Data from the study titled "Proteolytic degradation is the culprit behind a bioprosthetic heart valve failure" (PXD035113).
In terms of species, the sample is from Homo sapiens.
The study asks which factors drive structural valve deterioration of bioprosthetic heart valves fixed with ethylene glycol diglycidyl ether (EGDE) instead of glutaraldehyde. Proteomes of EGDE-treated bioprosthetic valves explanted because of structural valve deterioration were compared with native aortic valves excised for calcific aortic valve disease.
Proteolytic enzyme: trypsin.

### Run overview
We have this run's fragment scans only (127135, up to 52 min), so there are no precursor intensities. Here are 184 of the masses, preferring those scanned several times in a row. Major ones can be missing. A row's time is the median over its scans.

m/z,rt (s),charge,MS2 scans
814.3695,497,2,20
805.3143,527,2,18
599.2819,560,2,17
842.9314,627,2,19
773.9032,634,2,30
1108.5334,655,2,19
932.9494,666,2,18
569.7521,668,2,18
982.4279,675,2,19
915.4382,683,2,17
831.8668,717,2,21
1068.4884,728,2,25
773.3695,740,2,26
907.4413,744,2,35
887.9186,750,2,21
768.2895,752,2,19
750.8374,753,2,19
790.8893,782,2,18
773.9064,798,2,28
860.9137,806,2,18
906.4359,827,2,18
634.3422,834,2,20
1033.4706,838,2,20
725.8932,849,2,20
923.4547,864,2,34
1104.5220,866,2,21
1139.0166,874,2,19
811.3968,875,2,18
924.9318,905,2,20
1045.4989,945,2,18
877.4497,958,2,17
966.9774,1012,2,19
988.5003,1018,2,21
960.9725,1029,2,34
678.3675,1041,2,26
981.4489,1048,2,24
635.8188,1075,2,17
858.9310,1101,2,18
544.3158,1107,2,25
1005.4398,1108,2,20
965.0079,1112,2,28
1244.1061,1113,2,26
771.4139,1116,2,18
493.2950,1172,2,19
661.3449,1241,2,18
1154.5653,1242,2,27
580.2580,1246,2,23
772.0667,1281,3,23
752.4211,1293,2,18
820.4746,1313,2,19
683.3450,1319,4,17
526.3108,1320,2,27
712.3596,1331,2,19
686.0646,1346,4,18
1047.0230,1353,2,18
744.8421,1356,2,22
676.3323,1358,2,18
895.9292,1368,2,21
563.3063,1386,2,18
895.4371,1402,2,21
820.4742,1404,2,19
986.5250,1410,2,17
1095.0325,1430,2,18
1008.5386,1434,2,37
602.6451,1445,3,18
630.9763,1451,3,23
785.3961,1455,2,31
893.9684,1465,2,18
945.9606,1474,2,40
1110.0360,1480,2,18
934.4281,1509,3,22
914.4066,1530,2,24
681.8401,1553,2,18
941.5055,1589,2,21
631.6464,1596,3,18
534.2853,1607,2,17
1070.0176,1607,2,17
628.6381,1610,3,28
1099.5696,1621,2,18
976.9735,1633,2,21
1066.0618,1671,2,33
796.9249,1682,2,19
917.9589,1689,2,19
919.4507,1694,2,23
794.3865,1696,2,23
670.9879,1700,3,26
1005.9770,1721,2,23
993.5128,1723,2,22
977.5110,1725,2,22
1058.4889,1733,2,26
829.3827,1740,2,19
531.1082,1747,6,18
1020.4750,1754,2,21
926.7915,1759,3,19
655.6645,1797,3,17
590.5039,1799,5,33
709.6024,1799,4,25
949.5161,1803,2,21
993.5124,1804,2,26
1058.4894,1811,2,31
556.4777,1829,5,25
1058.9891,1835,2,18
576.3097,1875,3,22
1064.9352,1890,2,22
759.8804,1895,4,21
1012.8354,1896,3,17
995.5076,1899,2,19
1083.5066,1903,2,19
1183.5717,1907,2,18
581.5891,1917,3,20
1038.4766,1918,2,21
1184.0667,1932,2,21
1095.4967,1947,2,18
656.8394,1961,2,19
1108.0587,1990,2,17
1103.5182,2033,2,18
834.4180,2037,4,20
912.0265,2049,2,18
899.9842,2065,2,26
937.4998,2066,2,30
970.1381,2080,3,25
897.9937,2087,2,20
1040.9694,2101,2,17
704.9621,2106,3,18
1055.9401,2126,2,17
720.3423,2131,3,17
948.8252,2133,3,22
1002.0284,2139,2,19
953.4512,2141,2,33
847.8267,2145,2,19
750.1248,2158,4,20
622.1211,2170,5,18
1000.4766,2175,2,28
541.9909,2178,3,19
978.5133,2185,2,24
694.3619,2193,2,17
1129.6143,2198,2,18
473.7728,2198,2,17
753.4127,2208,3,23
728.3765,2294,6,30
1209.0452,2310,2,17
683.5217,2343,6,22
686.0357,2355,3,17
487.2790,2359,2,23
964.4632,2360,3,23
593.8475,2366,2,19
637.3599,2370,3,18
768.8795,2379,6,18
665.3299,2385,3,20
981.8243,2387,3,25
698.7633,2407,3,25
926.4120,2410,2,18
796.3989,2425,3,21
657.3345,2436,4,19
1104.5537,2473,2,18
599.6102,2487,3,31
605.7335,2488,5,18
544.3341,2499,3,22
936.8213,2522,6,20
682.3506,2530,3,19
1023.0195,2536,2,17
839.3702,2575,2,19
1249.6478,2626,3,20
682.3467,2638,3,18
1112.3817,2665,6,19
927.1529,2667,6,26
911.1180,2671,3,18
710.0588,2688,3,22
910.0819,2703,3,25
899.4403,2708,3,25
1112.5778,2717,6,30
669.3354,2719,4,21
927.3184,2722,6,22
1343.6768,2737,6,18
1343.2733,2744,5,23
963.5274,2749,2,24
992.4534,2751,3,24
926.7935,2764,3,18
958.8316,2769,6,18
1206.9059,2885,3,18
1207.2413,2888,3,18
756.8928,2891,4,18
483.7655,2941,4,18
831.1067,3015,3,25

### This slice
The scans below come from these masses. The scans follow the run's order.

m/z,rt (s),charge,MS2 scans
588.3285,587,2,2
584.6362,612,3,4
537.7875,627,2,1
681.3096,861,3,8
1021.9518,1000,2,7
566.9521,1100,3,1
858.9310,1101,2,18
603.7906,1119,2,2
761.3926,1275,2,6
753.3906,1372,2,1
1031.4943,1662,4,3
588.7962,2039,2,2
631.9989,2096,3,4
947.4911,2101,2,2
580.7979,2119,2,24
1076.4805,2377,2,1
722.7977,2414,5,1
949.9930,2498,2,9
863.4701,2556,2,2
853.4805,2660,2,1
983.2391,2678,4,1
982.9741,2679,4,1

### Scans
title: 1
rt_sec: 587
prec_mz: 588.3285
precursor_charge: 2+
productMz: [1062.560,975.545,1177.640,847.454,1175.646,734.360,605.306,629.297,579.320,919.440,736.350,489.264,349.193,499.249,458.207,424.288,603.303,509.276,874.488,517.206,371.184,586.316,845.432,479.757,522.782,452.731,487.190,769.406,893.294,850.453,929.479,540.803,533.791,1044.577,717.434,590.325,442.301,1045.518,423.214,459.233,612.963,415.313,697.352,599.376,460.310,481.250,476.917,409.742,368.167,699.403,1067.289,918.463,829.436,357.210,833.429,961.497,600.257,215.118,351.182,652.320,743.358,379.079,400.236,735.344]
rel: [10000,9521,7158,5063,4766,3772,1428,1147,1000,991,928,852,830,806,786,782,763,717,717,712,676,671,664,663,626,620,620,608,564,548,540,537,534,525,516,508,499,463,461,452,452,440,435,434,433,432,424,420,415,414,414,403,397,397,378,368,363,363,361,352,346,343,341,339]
Identified fragments: y3 (349.193), b4-H2O (424.288), b4 (442.301), b8++ (479.757), int(LEQQ) (499.249), int(EQQM) (517.206), y9-H2O++ (522.782), prec-H2O++ (579.320), y5 (605.306), b6 (699.403), y6 (734.360), y7-H2O (829.436), y8 (975.545), y9-NH3 (1045.518), y9 (1062.560), prec (1175.646)
Proposed sequence: ISKLEQQMAK
Posterior probability: 99%
Not ruled out: n/a

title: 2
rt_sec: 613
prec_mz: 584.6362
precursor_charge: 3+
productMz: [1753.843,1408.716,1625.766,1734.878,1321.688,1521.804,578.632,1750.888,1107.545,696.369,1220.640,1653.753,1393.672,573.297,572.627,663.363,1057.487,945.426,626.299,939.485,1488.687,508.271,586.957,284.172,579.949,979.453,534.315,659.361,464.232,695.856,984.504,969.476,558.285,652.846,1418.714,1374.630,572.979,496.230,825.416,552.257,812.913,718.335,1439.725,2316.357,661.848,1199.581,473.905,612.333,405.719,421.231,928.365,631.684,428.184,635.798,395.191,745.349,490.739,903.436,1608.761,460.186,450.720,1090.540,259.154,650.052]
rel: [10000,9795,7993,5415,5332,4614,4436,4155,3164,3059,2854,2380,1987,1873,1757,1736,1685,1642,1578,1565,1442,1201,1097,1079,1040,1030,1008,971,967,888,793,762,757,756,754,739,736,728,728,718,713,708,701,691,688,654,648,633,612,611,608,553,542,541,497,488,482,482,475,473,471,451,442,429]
Identified fragments: y2 (284.172), y3 (421.231), y4 (534.315), prec-H2O+++ (578.632), y5 (663.363), y12-H2O++ (695.856), y8 (979.453), b9-H2O (984.504), y9 (1107.545), y10 (1220.640), y11 (1321.688), y12 (1408.716), y13 (1521.804)
Proposed sequence: ETLSTIKDNSEIHHK
Posterior probability: 99%
Not ruled out: n/a

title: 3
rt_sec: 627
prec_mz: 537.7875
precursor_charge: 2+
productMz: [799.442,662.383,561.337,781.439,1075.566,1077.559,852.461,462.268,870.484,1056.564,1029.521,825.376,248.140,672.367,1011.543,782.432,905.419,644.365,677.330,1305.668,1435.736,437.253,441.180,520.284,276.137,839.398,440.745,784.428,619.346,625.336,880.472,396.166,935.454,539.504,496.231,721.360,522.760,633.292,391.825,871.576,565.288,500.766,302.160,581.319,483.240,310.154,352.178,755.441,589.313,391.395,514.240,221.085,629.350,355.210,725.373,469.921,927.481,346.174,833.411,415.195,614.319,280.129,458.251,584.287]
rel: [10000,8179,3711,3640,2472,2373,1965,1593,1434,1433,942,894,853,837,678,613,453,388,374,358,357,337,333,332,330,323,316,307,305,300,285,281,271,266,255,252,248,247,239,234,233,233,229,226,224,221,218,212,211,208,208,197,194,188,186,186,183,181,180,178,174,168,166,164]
Identified fragments: a2 (248.140), b2 (276.137), int(AHT) (310.154), y3-NH3 (346.174), int(HTVV) (437.253), y4 (462.268), b4-H2O (496.231), b4 (514.240), y5 (561.337), y6-H2O (644.365), y6 (662.383), y7-H2O (781.439), y7 (799.442), y8-H2O (852.461), y8 (870.484)
Proposed sequence: [Carbamidomethyl]-FAHTVVTSR
Posterior probability: 85%
Not ruled out: another sequence or form (confidence 15%)

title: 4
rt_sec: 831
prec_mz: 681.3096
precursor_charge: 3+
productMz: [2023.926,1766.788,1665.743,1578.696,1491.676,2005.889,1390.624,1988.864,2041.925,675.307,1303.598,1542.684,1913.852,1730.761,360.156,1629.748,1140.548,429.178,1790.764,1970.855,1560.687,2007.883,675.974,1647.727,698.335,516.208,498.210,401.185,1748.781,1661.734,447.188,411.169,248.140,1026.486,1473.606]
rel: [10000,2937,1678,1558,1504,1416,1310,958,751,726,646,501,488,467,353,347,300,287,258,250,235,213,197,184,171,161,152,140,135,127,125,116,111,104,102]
Identified fragments: a2 (248.140), b3-NH3 (360.156), b4-NH3 (447.188), prec-H2O+++ (675.307), y6 (698.335), y9 (1026.486), y11 (1303.598), y12 (1390.624), y13 (1491.676), y14-H2O (1560.687), y14 (1578.696), y15-H2O (1647.727), b15-H2O (1661.734), y15 (1665.743), y16-H2O (1748.781), y16 (1766.788), b16-H2O (1790.764), y17 (1913.852), prec (2041.925)
Proposed sequence: QFTSSTSYNRGDSTFESK
Posterior probability: 99%
Not ruled out: n/a

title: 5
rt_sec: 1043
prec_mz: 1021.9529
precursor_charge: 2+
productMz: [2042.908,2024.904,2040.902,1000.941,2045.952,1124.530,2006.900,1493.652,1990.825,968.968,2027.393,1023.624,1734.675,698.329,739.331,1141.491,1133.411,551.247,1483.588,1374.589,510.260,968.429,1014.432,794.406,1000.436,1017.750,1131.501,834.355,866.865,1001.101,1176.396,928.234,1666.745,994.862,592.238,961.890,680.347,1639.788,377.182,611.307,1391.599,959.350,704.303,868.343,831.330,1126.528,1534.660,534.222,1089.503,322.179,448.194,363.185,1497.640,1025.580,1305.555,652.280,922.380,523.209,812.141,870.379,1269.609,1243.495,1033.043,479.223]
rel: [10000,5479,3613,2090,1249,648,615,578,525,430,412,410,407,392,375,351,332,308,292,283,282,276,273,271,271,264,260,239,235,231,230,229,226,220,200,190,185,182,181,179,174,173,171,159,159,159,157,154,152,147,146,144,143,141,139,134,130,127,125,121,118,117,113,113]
Identified fragments: y3 (363.185), b3 (377.182), y4 (510.260), b5-NH3 (534.222), b5 (551.247), y5 (611.307), y6 (698.329), b7 (739.331), y8 (870.379), y10 (1141.491), y12-NH3 (1374.589), y12 (1391.599), y15 (1666.745)
Proposed sequence: QFTSSTSYNR[Deamidated]GDSTFESK
Posterior probability: 45%
Not ruled out: QFTSSTSYN[Deamidated]RGDSTFESK (confidence 40%); another sequence or form (confidence 15%)
The fragments leave the site open.

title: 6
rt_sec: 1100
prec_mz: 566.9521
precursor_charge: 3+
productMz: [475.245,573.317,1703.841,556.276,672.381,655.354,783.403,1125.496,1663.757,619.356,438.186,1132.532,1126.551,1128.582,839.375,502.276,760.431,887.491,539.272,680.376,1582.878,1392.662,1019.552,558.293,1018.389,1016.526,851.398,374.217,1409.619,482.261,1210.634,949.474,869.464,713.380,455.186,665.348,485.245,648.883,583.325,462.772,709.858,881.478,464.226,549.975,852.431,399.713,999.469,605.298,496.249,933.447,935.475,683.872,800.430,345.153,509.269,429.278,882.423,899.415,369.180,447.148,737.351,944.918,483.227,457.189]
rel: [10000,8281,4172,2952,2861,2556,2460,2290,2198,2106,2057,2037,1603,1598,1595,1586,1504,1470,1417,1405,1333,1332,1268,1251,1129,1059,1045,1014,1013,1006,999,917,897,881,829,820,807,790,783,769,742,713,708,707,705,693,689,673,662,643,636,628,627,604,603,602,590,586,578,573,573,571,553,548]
Identified fragments: b4-H2O (369.180), y3 (374.217), y4-NH3 (485.245), y4 (502.276), y5 (573.317), y6-NH3 (655.354), y6 (672.381), y8-NH3 (852.431), y8 (869.464), b9 (899.415), b11 (1126.551)
Proposed sequence: DALSSVQES[Dehydrated]QVAQQAR
Posterior probability: 25%
Not ruled out: another sequence or form (confidence 75%)

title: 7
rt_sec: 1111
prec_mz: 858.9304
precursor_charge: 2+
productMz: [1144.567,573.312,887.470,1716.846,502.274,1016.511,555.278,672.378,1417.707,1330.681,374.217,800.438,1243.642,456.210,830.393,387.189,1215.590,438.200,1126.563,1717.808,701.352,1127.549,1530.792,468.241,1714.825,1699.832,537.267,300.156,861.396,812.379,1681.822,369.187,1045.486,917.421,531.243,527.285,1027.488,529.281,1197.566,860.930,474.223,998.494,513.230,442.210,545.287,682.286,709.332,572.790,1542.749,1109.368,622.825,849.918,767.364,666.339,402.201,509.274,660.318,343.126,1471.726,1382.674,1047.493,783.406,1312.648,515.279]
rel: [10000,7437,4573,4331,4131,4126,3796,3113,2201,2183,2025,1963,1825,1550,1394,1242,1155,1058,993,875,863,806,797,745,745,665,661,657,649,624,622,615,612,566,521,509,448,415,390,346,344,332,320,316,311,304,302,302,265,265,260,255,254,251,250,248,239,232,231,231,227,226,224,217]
Identified fragments: b3 (300.156), y3 (374.217), b4 (387.189), int(SSVQ) (402.201), b5-H2O (456.210), b5 (474.223), y4 (502.274), b6-H2O (555.278), y10++ (572.790), y5 (573.312), y6 (672.378), b7 (701.352), y7-NH3 (783.406), y7 (800.438), b8-H2O (812.379), b8 (830.393), prec-H2O++ (849.918), y8 (887.470), b9 (917.421), y9-H2O (998.494), y9 (1016.511), b10-H2O (1027.488), b10 (1045.486), y10-H2O (1126.563), y10-NH3 (1127.549), b11 (1144.567), b12-H2O (1197.566), b12 (1215.590), y11 (1243.642), y12-H2O (1312.648), y12 (1330.681), y13 (1417.707), b14 (1471.726), y14 (1530.792), b15 (1542.749), prec (1716.846)
Proposed sequence: DALSSVQESQVAQQAR
Posterior probability: 99%
Not ruled out: n/a

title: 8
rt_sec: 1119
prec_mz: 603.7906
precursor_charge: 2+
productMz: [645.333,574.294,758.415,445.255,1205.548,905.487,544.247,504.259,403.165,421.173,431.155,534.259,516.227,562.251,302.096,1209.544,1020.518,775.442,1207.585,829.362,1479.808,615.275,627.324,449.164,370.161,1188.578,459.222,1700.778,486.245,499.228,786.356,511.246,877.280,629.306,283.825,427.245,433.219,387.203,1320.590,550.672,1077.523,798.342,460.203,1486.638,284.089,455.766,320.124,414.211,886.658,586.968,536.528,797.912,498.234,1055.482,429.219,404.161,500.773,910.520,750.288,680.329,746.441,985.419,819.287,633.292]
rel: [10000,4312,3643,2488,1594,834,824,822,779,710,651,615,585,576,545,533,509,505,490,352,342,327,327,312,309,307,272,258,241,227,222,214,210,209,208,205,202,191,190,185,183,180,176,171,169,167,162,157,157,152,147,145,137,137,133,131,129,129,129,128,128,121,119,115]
Identified fragments: b3-H2O (284.089), b3 (302.096), int(GDF) (320.124), a4 (421.173), b4-H2O (431.155), y5 (445.255), b4 (449.164), a5 (534.259), b5-H2O (544.247), b5 (562.251), y6 (574.294), b6-H2O (615.275), y7-H2O (627.324), b6 (633.292), y7 (645.333), y8 (758.415), y9 (905.487), y10 (1020.518), y11 (1077.523)
Proposed sequence: EGDFLAEGGGVR
Posterior probability: 99%
Not ruled out: n/a

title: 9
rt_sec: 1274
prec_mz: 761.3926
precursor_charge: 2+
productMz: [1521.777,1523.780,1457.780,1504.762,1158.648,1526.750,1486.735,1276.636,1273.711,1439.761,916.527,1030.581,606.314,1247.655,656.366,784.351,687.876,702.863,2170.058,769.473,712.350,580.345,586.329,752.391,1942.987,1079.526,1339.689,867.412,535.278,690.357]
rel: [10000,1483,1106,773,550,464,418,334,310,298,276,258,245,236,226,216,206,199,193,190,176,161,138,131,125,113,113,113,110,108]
Identified fragments: y6 (656.366), y12++ (687.876), b12++ (702.863), prec-H2O++ (752.391), y8 (916.527), y9 (1030.581), b9 (1079.526), y10 (1158.648), y11 (1273.711), prec (1521.777)
Proposed sequence: M[Oxidation]TDKNFLGRPVEV
Posterior probability: 90%
Not ruled out: n/a

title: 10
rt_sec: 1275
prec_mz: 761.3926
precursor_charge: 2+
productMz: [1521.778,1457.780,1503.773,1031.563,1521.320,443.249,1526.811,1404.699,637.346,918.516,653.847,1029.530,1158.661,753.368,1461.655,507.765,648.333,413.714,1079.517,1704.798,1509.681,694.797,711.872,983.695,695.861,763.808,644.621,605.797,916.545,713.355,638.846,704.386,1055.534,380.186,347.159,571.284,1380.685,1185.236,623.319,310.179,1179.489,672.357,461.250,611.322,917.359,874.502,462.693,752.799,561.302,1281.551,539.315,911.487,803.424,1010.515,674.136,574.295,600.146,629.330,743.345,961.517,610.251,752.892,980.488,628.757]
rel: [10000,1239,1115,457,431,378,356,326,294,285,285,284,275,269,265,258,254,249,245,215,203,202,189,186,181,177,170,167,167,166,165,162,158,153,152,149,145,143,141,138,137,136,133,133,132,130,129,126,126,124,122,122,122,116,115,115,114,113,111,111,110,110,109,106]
Identified fragments: y4 (443.249), b11-H2O++ (629.330), y11++ (637.346), b9 (1079.517), y10 (1158.661), b12 (1404.699), prec (1521.778)
Proposed sequence: M[Oxidation]TDKNFLGRPVEV
Posterior probability: 45%
Not ruled out: another sequence or form (confidence 55%)

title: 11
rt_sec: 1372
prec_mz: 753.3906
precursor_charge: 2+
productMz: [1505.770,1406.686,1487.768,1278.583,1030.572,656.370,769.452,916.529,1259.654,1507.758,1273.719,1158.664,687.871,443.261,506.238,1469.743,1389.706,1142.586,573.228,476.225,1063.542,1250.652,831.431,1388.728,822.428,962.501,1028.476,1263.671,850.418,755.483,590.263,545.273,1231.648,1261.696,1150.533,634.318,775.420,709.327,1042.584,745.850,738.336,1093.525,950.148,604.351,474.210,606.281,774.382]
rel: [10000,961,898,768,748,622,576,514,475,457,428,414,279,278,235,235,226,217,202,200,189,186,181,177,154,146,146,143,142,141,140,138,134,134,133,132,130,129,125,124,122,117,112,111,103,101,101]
Relative to scan 9, the neutral mass is about 16.00 Da lighter. Shared peaks include scan 9's y6, y8, y9, y10 and y12++. Moved by the same mass: that scan's b9 to 1063.542.
Identified fragments: b4 (476.225), b5-NH3 (573.228), b5 (590.263), y6 (656.370), y12++ (687.871), y7 (769.452), b7 (850.418), y8 (916.529), y9 (1030.572), b9 (1063.542), b10-H2O (1142.586), y10 (1158.664), b11 (1259.654)
Proposed sequence: MTDKNFLGRPVEV
Posterior probability: 99%
Not ruled out: n/a

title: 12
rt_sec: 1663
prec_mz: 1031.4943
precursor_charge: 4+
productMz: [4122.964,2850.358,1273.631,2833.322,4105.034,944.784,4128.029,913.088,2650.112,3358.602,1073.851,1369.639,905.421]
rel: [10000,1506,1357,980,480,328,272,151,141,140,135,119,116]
Identified fragments: y8 (905.421), b26+++ (913.088), y12 (1273.631), b27-NH3 (2833.322), b27 (2850.358), y32 (3358.602), prec (4122.964)
Proposed sequence: IVAC[Carbamidomethyl]ASYKPSREESSSGSSHAVMDISLPTGISANEEDLK
Posterior probability: 60%
Not ruled out: another sequence or form (confidence 40%)

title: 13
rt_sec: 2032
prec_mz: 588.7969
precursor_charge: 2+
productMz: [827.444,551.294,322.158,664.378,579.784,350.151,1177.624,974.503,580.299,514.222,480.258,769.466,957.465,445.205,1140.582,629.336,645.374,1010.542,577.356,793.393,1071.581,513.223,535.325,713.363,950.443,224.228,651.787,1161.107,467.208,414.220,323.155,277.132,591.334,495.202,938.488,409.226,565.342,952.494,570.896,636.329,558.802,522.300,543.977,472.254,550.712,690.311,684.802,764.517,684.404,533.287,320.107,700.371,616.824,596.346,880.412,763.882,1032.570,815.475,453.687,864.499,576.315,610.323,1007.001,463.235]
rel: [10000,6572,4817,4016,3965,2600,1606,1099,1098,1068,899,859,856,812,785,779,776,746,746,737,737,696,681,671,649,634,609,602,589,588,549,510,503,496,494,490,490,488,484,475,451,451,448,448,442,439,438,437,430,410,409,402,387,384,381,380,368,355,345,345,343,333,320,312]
Identified fragments: a2 (322.158), b2 (350.151), y7++ (414.220), y4-NH3 (463.235), y4 (480.258), b3-H2O (495.202), y5-H2O (533.287), y5 (551.294), y6 (664.378), y7 (827.444), y8 (974.503)
Proposed sequence: W[Oxidation]FYIASAFR
Posterior probability: 90%
Not ruled out: n/a

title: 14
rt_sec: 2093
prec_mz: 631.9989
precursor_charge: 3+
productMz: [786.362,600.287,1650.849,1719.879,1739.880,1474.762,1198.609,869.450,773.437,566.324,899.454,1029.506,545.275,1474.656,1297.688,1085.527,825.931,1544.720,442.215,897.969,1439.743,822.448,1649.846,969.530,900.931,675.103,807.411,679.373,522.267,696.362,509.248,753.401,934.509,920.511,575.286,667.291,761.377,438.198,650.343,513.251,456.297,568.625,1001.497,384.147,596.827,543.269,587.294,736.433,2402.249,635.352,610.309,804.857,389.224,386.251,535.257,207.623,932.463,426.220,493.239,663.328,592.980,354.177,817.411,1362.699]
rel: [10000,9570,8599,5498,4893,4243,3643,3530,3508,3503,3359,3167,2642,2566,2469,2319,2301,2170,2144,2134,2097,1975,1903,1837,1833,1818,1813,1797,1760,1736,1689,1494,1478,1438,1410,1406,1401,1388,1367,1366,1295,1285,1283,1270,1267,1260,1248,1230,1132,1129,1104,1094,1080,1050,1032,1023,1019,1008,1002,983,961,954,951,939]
Identified fragments: int(PNAA) (354.177), y3 (426.220), b5-NH3 (438.198), y4 (513.251), y8++ (543.269), y5 (600.287), b8 (696.362), y6 (786.362), y14-NH3++ (817.411), y14++ (825.931), y15++ (869.450), y16++ (897.969), y7 (899.454), y8 (1085.527), y9 (1198.609), y10 (1297.688), y12 (1439.743), y14 (1650.849), b16 (1719.879)
Proposed sequence: VGSPNAAVLWLWSSHNR
Posterior probability: 99%
Not ruled out: n/a

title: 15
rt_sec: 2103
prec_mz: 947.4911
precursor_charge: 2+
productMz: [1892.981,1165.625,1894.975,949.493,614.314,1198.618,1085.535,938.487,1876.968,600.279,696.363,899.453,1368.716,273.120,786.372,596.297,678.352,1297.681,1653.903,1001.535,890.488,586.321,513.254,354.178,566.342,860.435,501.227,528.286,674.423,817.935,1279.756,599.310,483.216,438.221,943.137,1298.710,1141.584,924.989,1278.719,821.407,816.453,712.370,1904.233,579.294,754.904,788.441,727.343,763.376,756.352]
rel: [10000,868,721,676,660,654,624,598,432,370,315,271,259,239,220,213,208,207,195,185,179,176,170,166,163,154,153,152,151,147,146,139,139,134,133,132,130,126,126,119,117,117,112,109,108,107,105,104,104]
Same neutral mass as scan 14, at another charge and at about the same time. Shared peaks include scan 14's b8, y4, y5, y6, y7, y8, y9 and y10.
Identified fragments: y4 (513.254), b7-H2O (579.294), y5 (600.279), b8-H2O (678.352), b8 (696.363), y6 (786.372), b16++ (860.435), y7 (899.453), prec-H2O++ (938.487), y8 (1085.535), y9 (1198.618), y10 (1297.681), y11 (1368.716)
Proposed sequence: VGSPNAAVLWLWSSHNR
Posterior probability: 99%
Not ruled out: n/a
Likely interfering peptide: SNALDIIFQTDLTGQKK (2+), giving b3 (273.120), b6 (614.314), y6 (674.423), y10 (1165.625)

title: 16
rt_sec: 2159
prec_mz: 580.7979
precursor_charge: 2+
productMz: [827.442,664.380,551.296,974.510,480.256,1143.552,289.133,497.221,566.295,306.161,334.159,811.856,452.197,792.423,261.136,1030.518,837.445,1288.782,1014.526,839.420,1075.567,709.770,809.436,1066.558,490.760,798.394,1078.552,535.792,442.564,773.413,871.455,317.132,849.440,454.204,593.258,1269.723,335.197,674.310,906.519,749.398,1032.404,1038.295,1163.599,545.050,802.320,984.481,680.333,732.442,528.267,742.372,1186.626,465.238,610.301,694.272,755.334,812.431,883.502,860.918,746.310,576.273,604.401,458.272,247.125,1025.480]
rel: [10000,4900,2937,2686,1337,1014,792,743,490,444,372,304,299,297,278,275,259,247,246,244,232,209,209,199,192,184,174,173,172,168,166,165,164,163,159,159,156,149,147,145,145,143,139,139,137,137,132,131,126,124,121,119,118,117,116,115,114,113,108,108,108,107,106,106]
Relative to scan 13, the neutral mass is about 16.00 Da lighter. Shared peaks include scan 13's y4, y5, y6, y7 and y8. Shifted by that mass: scan 13's b2 to 334.159.
Identified fragments: a2 (306.161), b2 (334.159), y4 (480.256), b3 (497.221), y5 (551.296), b4 (610.301), y6 (664.380), y7-H2O (809.436), y7 (827.442), b7 (839.420), y8 (974.510)
Proposed sequence: WFYIASAFR
Posterior probability: 99%
Not ruled out: n/a

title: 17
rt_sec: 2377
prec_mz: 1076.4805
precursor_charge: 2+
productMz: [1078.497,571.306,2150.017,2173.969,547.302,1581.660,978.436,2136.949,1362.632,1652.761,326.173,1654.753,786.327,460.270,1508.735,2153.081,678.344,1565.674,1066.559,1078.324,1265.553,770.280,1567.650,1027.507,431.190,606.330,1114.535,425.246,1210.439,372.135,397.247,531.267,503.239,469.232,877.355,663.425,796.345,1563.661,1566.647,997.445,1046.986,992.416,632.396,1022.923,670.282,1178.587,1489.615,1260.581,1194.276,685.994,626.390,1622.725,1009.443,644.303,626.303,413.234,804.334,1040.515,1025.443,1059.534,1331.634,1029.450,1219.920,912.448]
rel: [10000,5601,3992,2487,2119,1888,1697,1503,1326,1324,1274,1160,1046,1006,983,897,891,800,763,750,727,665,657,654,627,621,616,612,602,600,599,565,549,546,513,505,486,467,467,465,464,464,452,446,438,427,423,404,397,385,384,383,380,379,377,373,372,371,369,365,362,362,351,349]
Identified fragments: b4 (431.190), y5 (571.306), b6 (644.303), b7-H2O (786.327), b7 (804.334), y8-NH3 (992.416), b9-NH3 (997.445), y8 (1009.443), b13-H2O (1563.661), b13 (1581.660), y13 (1622.725)
Proposed sequence: TNTNVNC[Carbamidomethyl]PIEC[Carbamidomethyl]FMPLDVQ
Posterior probability: 85%
Not ruled out: another sequence or form (confidence 15%)

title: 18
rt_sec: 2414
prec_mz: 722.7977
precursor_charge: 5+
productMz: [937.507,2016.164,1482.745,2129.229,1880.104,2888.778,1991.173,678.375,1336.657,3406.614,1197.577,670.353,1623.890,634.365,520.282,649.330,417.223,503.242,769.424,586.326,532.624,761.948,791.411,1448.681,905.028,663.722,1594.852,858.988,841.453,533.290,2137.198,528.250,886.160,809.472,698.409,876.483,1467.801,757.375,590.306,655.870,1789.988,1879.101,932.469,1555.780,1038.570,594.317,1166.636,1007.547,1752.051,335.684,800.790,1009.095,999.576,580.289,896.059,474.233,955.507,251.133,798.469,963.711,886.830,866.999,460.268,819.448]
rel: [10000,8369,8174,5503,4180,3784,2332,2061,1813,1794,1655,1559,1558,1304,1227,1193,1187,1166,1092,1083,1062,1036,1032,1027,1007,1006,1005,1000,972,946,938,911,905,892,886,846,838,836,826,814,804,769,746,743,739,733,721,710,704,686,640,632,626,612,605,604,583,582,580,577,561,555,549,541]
Identified fragments: y6++ (335.684), y15+++ (532.624), y5 (533.290), b5 (586.326), b10-NH3++ (590.306), y12-NH3++ (649.330), y6 (670.353), y7 (769.424), y9 (937.507), y10 (1038.570), y14 (1482.745), b16-NH3 (1789.988)
Proposed sequence: PVNFKLLSHC[Carbamidomethyl]LLVTLAAHLPAEFTPAVHASLDK
Posterior probability: 90%
Not ruled out: n/a

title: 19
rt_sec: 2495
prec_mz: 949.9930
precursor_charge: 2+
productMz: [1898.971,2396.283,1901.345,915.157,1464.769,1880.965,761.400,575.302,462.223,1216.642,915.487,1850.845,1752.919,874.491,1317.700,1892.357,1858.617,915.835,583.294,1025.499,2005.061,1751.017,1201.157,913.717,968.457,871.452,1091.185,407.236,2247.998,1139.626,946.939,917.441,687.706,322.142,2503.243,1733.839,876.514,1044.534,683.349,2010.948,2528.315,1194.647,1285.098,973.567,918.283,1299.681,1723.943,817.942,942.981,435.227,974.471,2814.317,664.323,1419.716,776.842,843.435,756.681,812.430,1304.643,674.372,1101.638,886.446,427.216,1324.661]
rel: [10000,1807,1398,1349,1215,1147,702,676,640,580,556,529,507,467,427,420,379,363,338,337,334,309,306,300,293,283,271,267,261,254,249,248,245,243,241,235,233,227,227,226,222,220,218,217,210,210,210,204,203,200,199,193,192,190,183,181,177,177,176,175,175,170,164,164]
Identified fragments: b3 (322.142), b4 (435.227), y4 (462.223), y5 (575.302), y6 (674.372), b6 (683.349), y7 (761.400), y15++ (817.942), y8 (874.491), y9 (973.567), b9 (1025.499), y10 (1101.638), y11 (1216.642), y12-H2O (1299.681), y12 (1317.700), b12 (1324.661), y13 (1464.769)
Proposed sequence: YTGIFTDQVLSVLKGEE
Posterior probability: 99%
Not ruled out: n/a

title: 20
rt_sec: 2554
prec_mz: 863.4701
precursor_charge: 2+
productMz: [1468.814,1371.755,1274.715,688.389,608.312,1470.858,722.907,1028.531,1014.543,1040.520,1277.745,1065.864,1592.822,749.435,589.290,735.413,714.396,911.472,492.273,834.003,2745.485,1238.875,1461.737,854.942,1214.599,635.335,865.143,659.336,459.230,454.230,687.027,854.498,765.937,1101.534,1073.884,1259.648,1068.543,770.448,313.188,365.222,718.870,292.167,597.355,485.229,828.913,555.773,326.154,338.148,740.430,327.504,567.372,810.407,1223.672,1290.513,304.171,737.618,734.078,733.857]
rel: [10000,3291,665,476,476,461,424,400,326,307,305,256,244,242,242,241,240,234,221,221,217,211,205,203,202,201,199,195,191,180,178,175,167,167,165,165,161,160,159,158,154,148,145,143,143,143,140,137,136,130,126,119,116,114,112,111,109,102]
Identified fragments: int(PPP) (292.167), y6 (749.435), prec-NH3++ (854.942), y11 (1274.715), y12 (1371.755), y13 (1468.814)
Proposed sequence: WAPPPSIDLTNFLVR
Posterior probability: 60%
Not ruled out: another sequence or form (confidence 40%)

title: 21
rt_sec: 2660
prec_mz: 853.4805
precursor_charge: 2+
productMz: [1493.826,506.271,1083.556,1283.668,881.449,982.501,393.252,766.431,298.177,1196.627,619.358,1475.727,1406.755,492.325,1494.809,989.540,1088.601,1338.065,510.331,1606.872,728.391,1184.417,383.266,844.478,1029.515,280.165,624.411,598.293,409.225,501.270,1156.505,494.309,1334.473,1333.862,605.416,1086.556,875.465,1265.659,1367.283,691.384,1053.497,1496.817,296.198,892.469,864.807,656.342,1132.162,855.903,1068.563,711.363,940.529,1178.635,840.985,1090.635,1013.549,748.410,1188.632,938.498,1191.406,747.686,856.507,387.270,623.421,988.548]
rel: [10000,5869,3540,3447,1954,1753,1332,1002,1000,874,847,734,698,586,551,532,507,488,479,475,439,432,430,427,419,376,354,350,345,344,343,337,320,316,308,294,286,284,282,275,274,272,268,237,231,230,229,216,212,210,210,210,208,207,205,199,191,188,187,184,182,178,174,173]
Identified fragments: int(PLS-H2O) (280.165), int(PLS) (298.177), y3 (409.225), b5-H2O (492.325), y4 (506.271), b5 (510.331), y5 (619.358), b6 (623.421), y6-H2O (748.410), y6 (766.431), prec-H2O++ (844.478), y7 (881.449), b9 (940.529), y8 (982.501), y9 (1083.556), y10-H2O (1178.635), y10 (1196.627), y11-H2O (1265.659), y11 (1283.668), y13 (1493.826), y14 (1606.872)
Proposed sequence: VLPLSITTDFIPSFR
Posterior probability: 99%
Not ruled out: n/a

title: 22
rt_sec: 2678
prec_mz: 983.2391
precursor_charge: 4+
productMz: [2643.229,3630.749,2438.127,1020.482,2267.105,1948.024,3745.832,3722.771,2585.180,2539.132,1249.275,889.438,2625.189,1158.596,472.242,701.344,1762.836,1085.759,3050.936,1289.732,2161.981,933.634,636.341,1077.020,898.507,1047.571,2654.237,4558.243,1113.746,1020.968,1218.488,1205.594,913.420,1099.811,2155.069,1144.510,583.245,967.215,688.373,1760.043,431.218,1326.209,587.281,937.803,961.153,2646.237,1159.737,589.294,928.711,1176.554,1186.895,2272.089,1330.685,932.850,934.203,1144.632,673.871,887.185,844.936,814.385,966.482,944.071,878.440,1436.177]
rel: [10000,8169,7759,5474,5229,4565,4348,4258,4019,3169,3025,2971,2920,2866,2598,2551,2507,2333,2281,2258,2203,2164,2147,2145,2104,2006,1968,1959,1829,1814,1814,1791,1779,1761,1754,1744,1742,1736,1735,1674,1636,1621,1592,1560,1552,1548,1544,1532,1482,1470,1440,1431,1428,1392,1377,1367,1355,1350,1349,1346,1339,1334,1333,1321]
Identified fragments: y8++ (472.242), b12-NH3++ (636.341), b7 (688.373), y6 (701.344), b17++ (889.438), b9 (898.507), y17++ (1020.482), y18++ (1077.020), b11-NH3 (1158.596), y15 (1762.836), y19 (2267.105), y21 (2438.127), y22 (2585.180), y23-NH3 (2625.189)
Proposed sequence: NAIGGKFPLYNLGFGNNLNYNFLENMALENHGFAR
Posterior probability: 90%
Not ruled out: n/a

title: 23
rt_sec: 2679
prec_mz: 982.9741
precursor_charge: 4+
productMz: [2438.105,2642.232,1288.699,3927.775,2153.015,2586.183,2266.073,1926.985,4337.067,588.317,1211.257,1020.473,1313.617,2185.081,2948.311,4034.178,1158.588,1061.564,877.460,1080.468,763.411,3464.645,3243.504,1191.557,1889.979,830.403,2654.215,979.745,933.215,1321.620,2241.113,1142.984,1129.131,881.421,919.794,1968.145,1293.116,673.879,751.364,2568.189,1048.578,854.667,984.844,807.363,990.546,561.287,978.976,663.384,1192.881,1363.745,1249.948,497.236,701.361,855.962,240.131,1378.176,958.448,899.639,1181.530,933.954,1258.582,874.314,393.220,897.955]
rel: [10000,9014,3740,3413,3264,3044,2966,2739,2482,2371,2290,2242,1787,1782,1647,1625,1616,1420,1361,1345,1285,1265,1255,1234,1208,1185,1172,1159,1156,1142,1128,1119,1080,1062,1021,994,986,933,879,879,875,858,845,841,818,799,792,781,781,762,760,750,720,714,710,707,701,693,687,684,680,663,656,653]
Identified fragments: y3 (393.220), b11++ (588.317), y6 (701.361), y7 (830.403), y15++ (881.421), b11-NH3 (1158.588), y20-H2O++ (1181.530), y11 (1258.582), b12 (1288.699), y19 (2266.073)
Proposed sequence: NAIGGKFPLYNLGFGNNLNYNFLEN[Ammonia-loss]M[Oxidation]ALENHGFAR
Posterior probability: 30%
Not ruled out: NAIGGKFPLYNLGFGNNLNYN[Ammonia-loss]FLENM[Oxidation]ALENHGFAR (confidence 5%); another sequence or form (confidence 65%)
The fragments leave the site open.

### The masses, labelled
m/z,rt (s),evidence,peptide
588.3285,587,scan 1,ISKLEQQMAK
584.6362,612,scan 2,ETLSTIKDNSEIHHK
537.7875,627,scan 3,[Carbamidomethyl]-FAHTVVTSR
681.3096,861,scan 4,QFTSSTSYNRGDSTFESK
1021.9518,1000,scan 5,QFTSSTSYNR[Deamidated]GDSTFESK (site uncertain)
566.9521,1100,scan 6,DALSSVQES[Dehydrated]QVAQQAR (only a guess)
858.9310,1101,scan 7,DALSSVQESQVAQQAR
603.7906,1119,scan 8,EGDFLAEGGGVR
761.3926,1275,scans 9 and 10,M[Oxidation]TDKNFLGRPVEV
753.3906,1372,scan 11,MTDKNFLGRPVEV
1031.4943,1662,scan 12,IVAC[Carbamidomethyl]ASYKPSREESSSGSSHAVMDISLPTGISANEEDLK (uncertain)
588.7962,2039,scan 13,W[Oxidation]FYIASAFR
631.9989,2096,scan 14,VGSPNAAVLWLWSSHNR
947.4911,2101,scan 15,VGSPNAAVLWLWSSHNR
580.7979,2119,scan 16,WFYIASAFR
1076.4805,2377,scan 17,TNTNVNC[Carbamidomethyl]PIEC[Carbamidomethyl]FMPLDVQ
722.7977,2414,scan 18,PVNFKLLSHC[Carbamidomethyl]LLVTLAAHLPAEFTPAVHASLDK
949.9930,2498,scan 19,YTGIFTDQVLSVLKGEE
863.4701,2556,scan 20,WAPPPSIDLTNFLVR (uncertain)
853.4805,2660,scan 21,VLPLSITTDFIPSFR
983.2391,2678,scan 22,NAIGGKFPLYNLGFGNNLNYNFLENMALENHGFAR
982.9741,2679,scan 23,NAIGGKFPLYNLGFGNNLNYNFLEN[Ammonia-loss]M[Oxidation]ALENHGFAR (only a guess)